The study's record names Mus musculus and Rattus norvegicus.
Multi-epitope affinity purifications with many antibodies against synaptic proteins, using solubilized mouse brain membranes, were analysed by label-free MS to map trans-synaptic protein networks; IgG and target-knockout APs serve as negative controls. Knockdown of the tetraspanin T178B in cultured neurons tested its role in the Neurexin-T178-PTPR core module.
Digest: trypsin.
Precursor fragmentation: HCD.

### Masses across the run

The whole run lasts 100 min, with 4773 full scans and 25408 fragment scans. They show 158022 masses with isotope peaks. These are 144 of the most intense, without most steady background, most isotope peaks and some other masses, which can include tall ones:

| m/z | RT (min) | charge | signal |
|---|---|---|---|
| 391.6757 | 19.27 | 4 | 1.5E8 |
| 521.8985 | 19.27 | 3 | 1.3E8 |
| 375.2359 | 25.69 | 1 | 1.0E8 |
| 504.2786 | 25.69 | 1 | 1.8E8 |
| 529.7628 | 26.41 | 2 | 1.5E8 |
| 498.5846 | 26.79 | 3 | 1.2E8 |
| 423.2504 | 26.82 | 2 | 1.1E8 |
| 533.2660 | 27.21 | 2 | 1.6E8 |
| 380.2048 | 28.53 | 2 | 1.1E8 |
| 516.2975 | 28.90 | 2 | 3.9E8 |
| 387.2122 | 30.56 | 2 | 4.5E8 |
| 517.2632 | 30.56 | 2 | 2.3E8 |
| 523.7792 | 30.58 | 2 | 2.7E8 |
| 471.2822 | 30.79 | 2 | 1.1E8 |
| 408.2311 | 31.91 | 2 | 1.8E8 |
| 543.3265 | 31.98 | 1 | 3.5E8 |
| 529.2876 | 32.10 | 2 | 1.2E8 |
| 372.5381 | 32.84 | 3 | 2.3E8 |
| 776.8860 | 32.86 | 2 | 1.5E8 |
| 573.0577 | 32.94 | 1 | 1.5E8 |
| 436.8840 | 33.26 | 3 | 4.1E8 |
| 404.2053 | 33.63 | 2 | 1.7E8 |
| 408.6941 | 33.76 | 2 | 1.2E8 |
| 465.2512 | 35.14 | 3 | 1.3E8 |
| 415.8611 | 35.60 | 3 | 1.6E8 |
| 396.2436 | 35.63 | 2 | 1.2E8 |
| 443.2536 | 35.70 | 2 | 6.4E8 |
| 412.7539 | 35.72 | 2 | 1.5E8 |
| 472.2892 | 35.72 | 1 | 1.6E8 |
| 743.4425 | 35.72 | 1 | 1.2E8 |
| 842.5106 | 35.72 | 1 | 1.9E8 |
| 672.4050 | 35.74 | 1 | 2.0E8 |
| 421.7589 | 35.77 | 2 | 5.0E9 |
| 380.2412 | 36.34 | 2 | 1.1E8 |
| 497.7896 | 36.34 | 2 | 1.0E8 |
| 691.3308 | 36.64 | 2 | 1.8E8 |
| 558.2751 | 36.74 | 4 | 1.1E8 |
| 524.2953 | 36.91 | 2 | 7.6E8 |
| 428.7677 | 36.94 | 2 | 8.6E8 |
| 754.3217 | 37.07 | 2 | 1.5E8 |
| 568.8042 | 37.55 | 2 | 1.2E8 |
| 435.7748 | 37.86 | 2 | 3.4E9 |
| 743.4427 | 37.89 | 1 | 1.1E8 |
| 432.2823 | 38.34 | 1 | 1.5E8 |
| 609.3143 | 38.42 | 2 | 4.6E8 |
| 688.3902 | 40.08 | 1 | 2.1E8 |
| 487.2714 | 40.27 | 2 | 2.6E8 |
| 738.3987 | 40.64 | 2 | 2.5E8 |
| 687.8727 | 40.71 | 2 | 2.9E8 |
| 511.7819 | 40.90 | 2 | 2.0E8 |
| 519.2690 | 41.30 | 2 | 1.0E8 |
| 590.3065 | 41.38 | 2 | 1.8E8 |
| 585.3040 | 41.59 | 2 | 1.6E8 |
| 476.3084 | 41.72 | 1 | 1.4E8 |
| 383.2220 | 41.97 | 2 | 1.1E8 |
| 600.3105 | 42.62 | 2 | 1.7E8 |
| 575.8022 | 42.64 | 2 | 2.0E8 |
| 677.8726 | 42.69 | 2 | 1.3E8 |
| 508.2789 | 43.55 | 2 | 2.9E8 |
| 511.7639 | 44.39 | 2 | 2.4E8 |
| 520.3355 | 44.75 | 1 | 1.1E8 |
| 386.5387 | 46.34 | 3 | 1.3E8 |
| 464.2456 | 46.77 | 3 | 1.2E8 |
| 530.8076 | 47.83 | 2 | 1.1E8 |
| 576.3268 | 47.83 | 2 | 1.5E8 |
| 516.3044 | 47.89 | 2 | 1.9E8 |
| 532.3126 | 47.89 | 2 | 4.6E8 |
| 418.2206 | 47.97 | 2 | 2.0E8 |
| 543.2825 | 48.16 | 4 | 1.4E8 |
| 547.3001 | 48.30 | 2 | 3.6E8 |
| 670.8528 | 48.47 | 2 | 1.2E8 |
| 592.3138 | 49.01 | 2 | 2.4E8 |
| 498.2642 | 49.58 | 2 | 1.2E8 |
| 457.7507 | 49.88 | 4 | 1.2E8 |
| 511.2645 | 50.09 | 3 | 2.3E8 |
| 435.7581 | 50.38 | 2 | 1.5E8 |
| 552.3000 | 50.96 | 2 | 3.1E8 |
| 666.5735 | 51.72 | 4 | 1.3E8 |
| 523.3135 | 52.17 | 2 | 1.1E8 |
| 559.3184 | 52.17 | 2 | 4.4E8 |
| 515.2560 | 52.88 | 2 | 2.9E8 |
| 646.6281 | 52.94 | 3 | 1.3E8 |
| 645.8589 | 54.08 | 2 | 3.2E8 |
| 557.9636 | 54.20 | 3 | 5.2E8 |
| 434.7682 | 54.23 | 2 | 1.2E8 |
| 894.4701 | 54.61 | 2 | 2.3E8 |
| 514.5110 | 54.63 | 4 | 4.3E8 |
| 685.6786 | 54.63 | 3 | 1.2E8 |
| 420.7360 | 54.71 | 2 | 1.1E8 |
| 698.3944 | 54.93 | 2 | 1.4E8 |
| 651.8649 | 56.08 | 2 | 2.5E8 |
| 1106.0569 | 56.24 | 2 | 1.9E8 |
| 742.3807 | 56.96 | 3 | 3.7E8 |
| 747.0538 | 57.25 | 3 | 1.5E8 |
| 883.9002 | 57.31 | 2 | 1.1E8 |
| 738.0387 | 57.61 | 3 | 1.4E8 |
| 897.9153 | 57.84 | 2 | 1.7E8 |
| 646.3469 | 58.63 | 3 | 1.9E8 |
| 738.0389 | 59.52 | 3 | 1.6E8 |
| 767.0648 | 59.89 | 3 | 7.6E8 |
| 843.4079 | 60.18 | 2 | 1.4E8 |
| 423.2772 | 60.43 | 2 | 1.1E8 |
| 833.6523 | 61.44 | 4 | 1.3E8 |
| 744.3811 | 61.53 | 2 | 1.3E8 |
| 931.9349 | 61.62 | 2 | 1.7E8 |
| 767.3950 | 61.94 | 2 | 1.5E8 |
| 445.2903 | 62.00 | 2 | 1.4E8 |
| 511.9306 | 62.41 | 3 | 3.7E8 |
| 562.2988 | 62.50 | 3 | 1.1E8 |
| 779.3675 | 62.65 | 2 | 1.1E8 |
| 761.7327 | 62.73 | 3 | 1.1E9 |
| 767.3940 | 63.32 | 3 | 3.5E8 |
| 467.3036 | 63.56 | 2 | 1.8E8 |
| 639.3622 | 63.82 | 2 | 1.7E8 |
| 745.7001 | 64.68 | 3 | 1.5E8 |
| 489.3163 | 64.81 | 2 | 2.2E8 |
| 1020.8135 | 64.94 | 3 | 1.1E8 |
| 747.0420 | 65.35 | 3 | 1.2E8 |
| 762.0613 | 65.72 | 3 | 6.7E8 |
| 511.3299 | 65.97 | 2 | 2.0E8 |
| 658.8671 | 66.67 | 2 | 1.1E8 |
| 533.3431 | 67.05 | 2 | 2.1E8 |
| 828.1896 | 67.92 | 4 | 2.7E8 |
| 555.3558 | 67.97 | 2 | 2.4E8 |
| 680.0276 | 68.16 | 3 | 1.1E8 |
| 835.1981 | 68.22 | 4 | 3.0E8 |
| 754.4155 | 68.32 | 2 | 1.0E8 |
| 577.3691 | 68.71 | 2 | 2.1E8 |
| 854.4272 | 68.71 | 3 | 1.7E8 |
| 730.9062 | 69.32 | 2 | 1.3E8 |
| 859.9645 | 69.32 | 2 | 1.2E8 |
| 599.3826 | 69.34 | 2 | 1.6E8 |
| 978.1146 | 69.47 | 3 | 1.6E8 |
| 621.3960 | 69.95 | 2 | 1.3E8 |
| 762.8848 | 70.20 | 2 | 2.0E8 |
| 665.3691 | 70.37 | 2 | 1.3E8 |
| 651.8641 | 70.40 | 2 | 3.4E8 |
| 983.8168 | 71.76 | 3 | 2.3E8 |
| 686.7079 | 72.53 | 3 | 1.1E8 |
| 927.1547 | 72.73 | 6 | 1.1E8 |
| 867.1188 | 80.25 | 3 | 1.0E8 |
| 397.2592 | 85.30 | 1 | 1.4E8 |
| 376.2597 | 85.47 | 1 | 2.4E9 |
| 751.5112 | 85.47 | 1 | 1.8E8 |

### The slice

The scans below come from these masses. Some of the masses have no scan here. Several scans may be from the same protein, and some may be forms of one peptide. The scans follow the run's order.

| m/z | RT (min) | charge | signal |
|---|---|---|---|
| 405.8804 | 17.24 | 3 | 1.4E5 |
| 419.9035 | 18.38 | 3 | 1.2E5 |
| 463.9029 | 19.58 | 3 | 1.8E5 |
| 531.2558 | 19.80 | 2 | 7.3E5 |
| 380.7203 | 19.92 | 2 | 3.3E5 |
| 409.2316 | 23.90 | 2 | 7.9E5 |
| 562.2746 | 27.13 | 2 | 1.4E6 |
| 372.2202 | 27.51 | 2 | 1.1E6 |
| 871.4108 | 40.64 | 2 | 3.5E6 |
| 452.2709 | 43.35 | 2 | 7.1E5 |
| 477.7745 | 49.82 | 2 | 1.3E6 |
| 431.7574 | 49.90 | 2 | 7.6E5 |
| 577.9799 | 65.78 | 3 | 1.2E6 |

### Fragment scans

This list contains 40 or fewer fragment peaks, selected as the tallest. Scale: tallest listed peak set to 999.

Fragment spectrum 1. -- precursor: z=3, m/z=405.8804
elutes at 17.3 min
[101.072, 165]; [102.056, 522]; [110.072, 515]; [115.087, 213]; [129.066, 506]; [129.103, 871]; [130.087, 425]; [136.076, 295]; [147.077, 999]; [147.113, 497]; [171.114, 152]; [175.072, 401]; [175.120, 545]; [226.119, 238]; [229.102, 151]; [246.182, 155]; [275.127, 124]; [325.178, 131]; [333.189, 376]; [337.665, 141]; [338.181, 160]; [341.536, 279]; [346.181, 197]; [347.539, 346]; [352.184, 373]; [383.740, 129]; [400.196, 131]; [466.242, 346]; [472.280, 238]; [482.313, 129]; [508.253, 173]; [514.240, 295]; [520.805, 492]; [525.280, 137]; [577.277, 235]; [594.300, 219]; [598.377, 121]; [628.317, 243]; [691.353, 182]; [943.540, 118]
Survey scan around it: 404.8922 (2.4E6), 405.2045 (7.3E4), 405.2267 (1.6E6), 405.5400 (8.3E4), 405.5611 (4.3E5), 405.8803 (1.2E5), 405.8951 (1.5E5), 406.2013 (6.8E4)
Fragment annotation:
m/z 175.120: y1 +R
m/z 338.181: y2 +Y
m/z 466.242: y3 +Q
m/z 594.300: y4 +Q
m/z 691.353: y5 +P
m/z 346.181: y5²⁺
m/z 525.280: b5
m/z 577.277: y4-NH3
m/z 337.665: y5-NH3²⁺
m/z 508.253: b5-NH3
m/z 101.072: immonium Q
m/z 136.076: immonium Y
Interpretation: KGPQNPQQYR [99%]
From: Transmembrane protein 94 (Tmem94, A0A8I6AA40, Rattus norvegicus)

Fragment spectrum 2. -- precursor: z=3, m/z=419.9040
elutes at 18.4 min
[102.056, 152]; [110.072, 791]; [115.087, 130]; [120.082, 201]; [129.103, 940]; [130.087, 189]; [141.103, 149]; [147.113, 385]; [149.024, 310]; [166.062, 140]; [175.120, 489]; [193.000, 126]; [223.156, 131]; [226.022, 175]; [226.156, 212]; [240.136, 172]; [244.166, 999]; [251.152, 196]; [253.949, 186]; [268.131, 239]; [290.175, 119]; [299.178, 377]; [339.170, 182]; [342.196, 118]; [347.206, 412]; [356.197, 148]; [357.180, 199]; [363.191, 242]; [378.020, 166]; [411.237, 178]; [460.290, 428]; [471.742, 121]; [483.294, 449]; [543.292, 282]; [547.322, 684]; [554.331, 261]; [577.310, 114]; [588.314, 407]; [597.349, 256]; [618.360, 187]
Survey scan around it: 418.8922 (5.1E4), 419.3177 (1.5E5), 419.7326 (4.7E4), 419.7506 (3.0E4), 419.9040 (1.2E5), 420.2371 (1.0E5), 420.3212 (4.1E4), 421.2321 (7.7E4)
Fragment annotation:
m/z 175.120: y1 +R
m/z 347.206: y3 +AT
m/z 460.290: y4 +L
m/z 547.322: y5 +S
m/z 618.360: y6 +A
m/z 543.292: b4
m/z 356.197: b6²⁺ +PA
m/z 102.056: immonium E
Interpretation: RKEEPASLATR [99%]
From: RAS protein activator like 1 (Rasal1, D3ZHY9, Rattus norvegicus)

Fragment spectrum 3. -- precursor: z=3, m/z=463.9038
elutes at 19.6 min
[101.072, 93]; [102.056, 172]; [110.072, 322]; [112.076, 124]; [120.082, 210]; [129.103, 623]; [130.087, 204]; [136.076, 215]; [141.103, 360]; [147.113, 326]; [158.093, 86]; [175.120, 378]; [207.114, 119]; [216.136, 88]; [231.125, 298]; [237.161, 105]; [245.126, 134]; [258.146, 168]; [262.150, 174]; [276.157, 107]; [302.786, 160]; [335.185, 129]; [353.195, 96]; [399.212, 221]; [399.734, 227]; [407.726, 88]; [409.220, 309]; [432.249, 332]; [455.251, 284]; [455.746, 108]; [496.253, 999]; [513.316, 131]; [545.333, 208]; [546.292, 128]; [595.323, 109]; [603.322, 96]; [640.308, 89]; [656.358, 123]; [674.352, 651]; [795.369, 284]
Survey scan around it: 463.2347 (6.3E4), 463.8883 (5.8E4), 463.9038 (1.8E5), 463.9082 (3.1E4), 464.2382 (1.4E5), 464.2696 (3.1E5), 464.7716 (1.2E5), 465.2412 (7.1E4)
Fragment annotation:
m/z 175.120: y1 +R
m/z 262.150: y2 +S
m/z 409.220: y3 +F
m/z 496.253: y4 +S
m/z 595.323: y5 +V
m/z 216.136: b2 +SK
m/z 353.195: b3 +H
m/z 795.369: b8
m/z 158.093: y1-NH3
m/z 245.126: y2-NH3
m/z 335.185: b3-H2O
m/z 110.072: immonium H
m/z 120.082: immonium F
Interpretation: SKHPSGSNVSFSR [98%]
From: Transmembrane protein 94 (Tmem94, A0A8I6AA40, Rattus norvegicus)

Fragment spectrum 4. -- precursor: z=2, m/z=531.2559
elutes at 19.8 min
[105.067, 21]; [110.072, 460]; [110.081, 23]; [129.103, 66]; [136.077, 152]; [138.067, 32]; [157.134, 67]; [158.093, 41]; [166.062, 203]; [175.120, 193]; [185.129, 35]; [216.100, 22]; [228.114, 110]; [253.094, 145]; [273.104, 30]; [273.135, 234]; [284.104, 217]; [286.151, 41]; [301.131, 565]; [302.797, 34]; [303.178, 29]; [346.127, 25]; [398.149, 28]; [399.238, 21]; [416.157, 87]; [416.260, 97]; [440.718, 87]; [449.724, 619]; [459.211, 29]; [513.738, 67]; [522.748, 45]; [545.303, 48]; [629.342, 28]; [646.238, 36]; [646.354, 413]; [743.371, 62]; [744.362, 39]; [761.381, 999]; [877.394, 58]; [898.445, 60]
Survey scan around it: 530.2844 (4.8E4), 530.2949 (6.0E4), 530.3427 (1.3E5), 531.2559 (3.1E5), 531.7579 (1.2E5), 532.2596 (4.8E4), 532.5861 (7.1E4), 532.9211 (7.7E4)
Fragment annotation:
m/z 175.120: y1 +R
m/z 303.178: y2 +Q
m/z 416.260: y3 +L
m/z 545.303: y4 +E
m/z 646.354: y5 +T
m/z 761.381: y6 +D
m/z 898.445: y7 +H
m/z 449.724: y7²⁺
m/z 301.131: b2 +YH
m/z 416.157: b3 +D
m/z 158.093: y1-NH3
m/z 286.151: y2-NH3
m/z 399.238: y3-NH3
m/z 743.371: y6-H2O
m/z 744.362: y6-NH3
m/z 440.718: y7-H2O²⁺
m/z 398.149: b3-H2O
m/z 273.135: a2
m/z 522.748: precursor-NH3²⁺
m/z 253.094: HD internal
m/z 346.127: DTE internal
m/z 459.211: DTEL internal
m/z 110.072: immonium H
m/z 136.077: immonium Y
Interpretation: YHDTELQR [99%]
From: GRAM domain containing 1B (Gramd1b, A0ABK0LIC7, Rattus norvegicus)

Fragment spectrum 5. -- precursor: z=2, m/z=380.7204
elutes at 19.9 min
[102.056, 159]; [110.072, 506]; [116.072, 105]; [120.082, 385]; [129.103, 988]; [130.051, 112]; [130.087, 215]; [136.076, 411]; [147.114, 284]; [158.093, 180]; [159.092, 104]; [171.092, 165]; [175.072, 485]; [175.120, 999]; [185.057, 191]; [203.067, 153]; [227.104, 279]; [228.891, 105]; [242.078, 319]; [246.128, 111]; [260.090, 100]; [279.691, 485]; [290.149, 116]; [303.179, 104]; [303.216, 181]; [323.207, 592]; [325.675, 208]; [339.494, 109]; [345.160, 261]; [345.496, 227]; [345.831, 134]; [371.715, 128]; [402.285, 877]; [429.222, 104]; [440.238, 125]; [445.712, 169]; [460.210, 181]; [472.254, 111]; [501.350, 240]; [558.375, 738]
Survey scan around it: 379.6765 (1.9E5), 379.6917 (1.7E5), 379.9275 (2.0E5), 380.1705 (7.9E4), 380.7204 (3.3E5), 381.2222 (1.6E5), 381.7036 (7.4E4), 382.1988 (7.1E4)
Fragment annotation:
m/z 175.120: y1 +R
m/z 303.216: y2 +K
m/z 402.285: y3 +V
m/z 501.350: y4 +V
m/z 558.375: y5 +G
m/z 279.691: y5²⁺
m/z 323.207: y6²⁺ +S
m/z 203.067: b2 +DS
m/z 260.090: b3 +G
m/z 158.093: y1-NH3
m/z 185.057: b2-H2O
m/z 242.078: b3-H2O
m/z 175.072: a2
m/z 371.715: precursor-H2O²⁺
Interpretation: DSGVVKR [60%]; DGSVVKR [15%]
The order of two neighbouring residues is in doubt.

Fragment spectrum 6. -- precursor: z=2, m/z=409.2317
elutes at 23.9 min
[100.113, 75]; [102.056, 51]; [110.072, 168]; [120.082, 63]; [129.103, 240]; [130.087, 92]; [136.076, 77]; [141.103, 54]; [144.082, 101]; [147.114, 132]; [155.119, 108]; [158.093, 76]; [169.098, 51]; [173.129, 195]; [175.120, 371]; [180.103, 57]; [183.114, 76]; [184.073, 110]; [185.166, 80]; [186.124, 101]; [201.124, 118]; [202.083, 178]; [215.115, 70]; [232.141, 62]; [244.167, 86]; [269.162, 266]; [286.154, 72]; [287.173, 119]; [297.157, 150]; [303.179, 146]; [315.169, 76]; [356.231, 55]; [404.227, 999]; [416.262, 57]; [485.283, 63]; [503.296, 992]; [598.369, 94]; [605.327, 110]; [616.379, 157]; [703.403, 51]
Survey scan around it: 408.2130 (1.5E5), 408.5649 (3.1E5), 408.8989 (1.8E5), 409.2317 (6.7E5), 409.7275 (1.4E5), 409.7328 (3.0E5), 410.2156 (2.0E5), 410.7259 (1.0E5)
Fragment annotation:
m/z 175.120: y1 +R
m/z 232.141: y2 +G
m/z 303.179: y3 +A
m/z 404.227: y4 +T
m/z 503.296: y5 +V
m/z 616.379: y6 +L
m/z 202.083: b3 +GGS
m/z 315.169: b4 +L
m/z 158.093: y1-NH3
m/z 215.115: y2-NH3
m/z 286.154: y3-NH3
m/z 485.283: y5-H2O
m/z 598.369: y6-H2O
m/z 184.073: b3-H2O
m/z 297.157: b4-H2O
m/z 287.173: a4
m/z 173.129: SL-CO internal
m/z 183.114: SL-H2O internal
m/z 201.124: SL internal
Interpretation: GGSLVTAGR [99%]
From: MKIAA0327 protein (Pcdhga8, Q5DTQ9, Mus musculus)

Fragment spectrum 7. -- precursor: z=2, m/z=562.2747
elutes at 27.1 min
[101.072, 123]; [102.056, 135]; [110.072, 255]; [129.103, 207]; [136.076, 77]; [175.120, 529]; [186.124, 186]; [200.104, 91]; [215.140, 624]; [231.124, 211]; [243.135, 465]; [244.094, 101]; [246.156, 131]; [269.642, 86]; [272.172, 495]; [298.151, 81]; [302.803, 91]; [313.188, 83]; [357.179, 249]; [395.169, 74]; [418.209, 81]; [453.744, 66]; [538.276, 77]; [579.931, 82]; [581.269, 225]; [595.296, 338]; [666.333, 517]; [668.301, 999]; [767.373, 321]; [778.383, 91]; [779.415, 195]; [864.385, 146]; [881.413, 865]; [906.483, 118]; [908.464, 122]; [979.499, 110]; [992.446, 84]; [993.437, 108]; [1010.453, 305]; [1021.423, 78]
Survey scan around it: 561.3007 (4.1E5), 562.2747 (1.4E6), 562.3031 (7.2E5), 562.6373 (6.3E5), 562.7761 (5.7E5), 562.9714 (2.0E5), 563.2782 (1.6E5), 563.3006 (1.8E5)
Fragment annotation:
m/z 175.120: y1 +R
m/z 418.209: y3 +QD
m/z 581.269: y4 +Y
m/z 668.301: y5 +S
m/z 767.373: y6 +V
m/z 881.413: y7 +N
m/z 1010.453: y8 +E
m/z 243.135: b2 +IE
m/z 357.179: b3 +N
m/z 864.385: y7-NH3
m/z 992.446: y8-H2O
m/z 993.437: y8-NH3
m/z 215.140: a2
m/z 244.094: EN internal
m/z 101.072: immonium Q
m/z 102.056: immonium E
m/z 136.076: immonium Y
Interpretation: IENVSYQDR [99%]
From: Neural cell adhesion molecule L1-like protein (Chl1, M0RC17, Rattus norvegicus)
Further peaks fit a co-eluting peptide: KHQALQAEIAGHEPR, charge 3, m/z 562.30; its peaks: y2 272.172, y4 538.276, y5 595.296, y6 666.333, y7 779.415, b8 906.483, y8 908.464, y9 979.499

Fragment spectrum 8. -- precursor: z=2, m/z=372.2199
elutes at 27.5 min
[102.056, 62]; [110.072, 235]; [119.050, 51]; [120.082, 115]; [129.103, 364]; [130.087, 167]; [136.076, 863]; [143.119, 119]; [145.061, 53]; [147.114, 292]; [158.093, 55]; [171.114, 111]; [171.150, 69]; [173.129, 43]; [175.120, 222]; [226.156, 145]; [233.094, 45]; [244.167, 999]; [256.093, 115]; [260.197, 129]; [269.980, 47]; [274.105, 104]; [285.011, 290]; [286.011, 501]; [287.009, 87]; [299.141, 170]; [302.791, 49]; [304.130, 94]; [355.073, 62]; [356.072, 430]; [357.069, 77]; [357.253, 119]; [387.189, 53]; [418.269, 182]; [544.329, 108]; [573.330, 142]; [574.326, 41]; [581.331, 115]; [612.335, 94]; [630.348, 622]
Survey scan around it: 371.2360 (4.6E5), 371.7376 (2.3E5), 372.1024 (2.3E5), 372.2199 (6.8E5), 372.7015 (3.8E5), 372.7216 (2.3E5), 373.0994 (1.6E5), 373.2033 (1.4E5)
Fragment annotation:
m/z 147.114: y1 +K
m/z 244.167: y2 +P
m/z 357.253: y3 +L
m/z 573.330: y5 +SE
m/z 630.348: y6 +G
m/z 171.114: b2 +LG
m/z 387.189: b4 +SE
m/z 129.103: y1-H2O
m/z 130.087: y1-NH3
m/z 226.156: y2-H2O
m/z 612.335: y6-H2O
m/z 143.119: a2
m/z 256.093: GSE-H2O internal
m/z 274.105: GSE internal
m/z 102.056: immonium E
Interpretation: LGSELPK [98%]
From: Neural cell adhesion molecule L1-like protein (Chl1, M0RC17, Rattus norvegicus)

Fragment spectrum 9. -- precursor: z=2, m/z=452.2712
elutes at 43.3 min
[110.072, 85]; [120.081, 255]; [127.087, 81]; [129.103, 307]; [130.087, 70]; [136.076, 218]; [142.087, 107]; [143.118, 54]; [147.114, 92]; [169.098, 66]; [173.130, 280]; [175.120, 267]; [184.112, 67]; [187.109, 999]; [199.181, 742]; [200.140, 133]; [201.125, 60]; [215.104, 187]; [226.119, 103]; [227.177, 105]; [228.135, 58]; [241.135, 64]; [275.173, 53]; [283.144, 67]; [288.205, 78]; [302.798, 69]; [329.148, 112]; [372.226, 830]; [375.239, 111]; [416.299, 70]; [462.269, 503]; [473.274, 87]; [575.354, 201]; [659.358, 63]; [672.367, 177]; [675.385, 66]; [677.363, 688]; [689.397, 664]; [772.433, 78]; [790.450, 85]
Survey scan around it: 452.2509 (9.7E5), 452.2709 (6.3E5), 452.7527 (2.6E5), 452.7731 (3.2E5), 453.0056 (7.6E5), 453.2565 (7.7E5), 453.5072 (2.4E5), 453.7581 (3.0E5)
Fragment annotation:
m/z 147.114: y1 +K
m/z 275.173: y3 +GA
m/z 372.226: y4 +P
m/z 473.274: y5 +T
m/z 677.363: y7 +GF
m/z 790.450: y8 +I
m/z 227.177: b2 +LI
m/z 129.103: y1-H2O
m/z 130.087: y1-NH3
m/z 200.140: y2-H2O
m/z 201.125: y2-NH3
m/z 228.135: y5-H2O²⁺
m/z 659.358: y7-H2O
m/z 772.433: y8-H2O
m/z 199.181: a2
m/z 226.119: PGA internal
m/z 120.081: immonium F
Interpretation: LIGFTPGAK [99%]
From: Transmembrane protein 94 (Tmem94, A0A8I6AA40, Rattus norvegicus)
Further peaks fit a co-eluting peptide: DVNLSSLR, charge 2, m/z 452.25; its peaks: y1 175.120, b2 215.104, y2 288.205, b3 329.148, y3 375.239, y4 462.269, y5 575.354, y6 689.397

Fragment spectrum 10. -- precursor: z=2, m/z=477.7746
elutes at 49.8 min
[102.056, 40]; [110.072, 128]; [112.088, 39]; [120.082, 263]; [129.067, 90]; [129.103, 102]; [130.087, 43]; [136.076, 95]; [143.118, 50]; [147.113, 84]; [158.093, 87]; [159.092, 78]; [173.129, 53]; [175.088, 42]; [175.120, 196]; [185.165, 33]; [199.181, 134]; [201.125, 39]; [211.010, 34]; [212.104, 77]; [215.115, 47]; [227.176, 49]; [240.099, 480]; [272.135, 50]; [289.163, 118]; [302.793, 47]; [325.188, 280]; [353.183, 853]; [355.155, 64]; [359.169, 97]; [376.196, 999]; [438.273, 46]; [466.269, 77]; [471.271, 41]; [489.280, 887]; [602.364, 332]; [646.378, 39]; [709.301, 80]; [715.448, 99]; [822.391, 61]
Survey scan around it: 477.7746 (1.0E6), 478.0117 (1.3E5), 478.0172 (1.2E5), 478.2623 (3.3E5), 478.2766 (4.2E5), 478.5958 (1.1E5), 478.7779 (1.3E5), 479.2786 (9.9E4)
Fragment annotation:
m/z 175.120: y1 +R
m/z 289.163: y3 +GG
m/z 376.196: y4 +S
m/z 489.280: y5 +I
m/z 602.364: y6 +L
m/z 715.448: y7 +L
m/z 240.099: b2 +[Gln->pyro-Glu]-QQ
m/z 353.183: b3 +L
m/z 466.269: b4 +L
m/z 158.093: y1-NH3
m/z 215.115: y2-NH3
m/z 272.135: y3-NH3
m/z 359.169: y4-NH3
m/z 471.271: y5-H2O
m/z 212.104: a2
m/z 325.188: a3
m/z 438.273: a4
m/z 173.129: IS-CO internal
m/z 199.181: LL-CO internal
m/z 201.125: IS internal
m/z 227.176: LL internal
m/z 112.088: immonium R-NH3
Interpretation: [Gln->pyro-Glu]-QQLLISGGR [99%]
From: DmX-like protein 2 (Dmxl2, Q8BPN8, Mus musculus)

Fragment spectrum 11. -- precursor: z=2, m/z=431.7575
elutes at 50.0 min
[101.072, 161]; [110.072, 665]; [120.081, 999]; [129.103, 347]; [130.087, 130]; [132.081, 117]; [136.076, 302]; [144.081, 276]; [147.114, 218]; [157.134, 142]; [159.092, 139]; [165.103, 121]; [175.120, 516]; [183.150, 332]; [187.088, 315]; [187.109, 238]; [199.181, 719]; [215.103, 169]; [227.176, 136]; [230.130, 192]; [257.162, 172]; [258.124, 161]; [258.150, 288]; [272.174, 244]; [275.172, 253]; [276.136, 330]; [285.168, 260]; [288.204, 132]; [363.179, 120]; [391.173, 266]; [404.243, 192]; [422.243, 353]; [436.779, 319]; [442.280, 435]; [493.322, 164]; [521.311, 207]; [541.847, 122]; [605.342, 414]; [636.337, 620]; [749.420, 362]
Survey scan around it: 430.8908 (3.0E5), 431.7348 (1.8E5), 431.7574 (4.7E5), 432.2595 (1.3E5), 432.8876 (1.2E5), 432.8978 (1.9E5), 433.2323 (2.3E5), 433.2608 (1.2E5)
Fragment annotation:
m/z 147.114: y1 +K
m/z 275.172: y2 +Q
m/z 422.243: y3 +F
m/z 521.311: y4 +V
m/z 636.337: y5 +D
m/z 749.420: y6 +L
m/z 227.176: b2 +IL
m/z 129.103: y1-H2O
m/z 130.087: y1-NH3
m/z 257.162: y2-H2O
m/z 199.181: a2
m/z 101.072: immonium Q
m/z 120.081: immonium F
Interpretation: ILDVFQK [99%]
From: FAT atypical cadherin 1 (Fat1, A0A8I6AQL3, Rattus norvegicus)

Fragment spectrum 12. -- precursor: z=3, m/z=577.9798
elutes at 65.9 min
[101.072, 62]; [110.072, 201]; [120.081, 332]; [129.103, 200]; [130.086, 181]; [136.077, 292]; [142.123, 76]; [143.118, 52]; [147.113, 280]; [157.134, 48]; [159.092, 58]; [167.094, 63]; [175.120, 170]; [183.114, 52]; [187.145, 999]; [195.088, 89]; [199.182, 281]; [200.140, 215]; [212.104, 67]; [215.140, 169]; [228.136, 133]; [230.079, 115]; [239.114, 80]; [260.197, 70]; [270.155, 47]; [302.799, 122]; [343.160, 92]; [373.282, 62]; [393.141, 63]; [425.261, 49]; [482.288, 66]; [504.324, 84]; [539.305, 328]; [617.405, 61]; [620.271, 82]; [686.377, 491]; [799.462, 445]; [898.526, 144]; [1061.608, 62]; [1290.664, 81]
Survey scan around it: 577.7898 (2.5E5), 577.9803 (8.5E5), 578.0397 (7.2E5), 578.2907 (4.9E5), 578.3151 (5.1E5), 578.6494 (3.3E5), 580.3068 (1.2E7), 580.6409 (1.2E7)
Fragment annotation:
m/z 175.120: y1 +R
m/z 425.261: y3 +HL
m/z 482.288: y4 +G
m/z 539.305: y5 +G
m/z 270.155: y5²⁺
m/z 686.377: y6 +F
m/z 799.462: y7 +I
m/z 898.526: y8 +V
m/z 1061.608: y9 +Y
m/z 1290.664: y11 +DN
m/z 215.140: b2 +TL
m/z 187.145: a2
m/z 167.094: GH-CO internal
m/z 195.088: GH internal
m/z 200.140: LN-CO internal
m/z 228.136: LN internal
m/z 230.079: DN internal
m/z 343.160: NLD internal
m/z 393.141: DNY internal
m/z 110.072: immonium H
m/z 120.081: immonium F
m/z 136.077: immonium Y
Interpretation: TLNLDNYVIFGGHLR [99%]
From: FAT atypical cadherin 1 (Fat1, A0A8I6AQL3, Rattus norvegicus)

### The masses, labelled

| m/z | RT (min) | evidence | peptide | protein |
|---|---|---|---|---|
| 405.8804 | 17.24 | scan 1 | KGPQNPQQYR | Tmem94 |
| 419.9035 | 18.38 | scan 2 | RKEEPASLATR | Rasal1 |
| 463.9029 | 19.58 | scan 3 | SKHPSGSNVSFSR | Tmem94 |
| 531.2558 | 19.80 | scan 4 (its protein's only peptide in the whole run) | YHDTELQR | Gramd1b (rests on one peptide) |
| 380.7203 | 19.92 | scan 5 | DSGVVKR (uncertain) | - |
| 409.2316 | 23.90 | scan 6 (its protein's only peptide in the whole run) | GGSLVTAGR | Pcdhga8 (rests on one peptide) |
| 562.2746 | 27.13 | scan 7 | IENVSYQDR | Chl1 |
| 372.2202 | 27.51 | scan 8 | LGSELPK | Chl1 |
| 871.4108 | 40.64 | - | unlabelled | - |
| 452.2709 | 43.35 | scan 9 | LIGFTPGAK | Tmem94 |
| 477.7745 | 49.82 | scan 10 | [Gln->pyro-Glu]-QQLLISGGR | Dmxl2 |
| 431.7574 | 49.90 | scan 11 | ILDVFQK | Fat1 |
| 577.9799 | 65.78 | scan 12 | TLNLDNYVIFGGHLR | Fat1 |

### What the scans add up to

- Scans 1, 3 and 9: 3 peptides of Transmembrane protein 94 (Tmem94, A0A8I6AA40, Rattus norvegicus). These scans cover residues 286-295, 567-579 and 694-702 of its 1414 residues.
- Scans 7 and 8: 2 peptides of Neural cell adhesion molecule L1-like protein (Chl1, M0RC17, Rattus norvegicus). These scans cover residues 292-298 and 312-320 of its 1224 residues.
- Scans 11 and 12: 2 peptides of FAT atypical cadherin 1 (Fat1, A0A8I6AQL3, Rattus norvegicus). These scans cover residues 3754-3760 and 3967-3981 of its 4644 residues.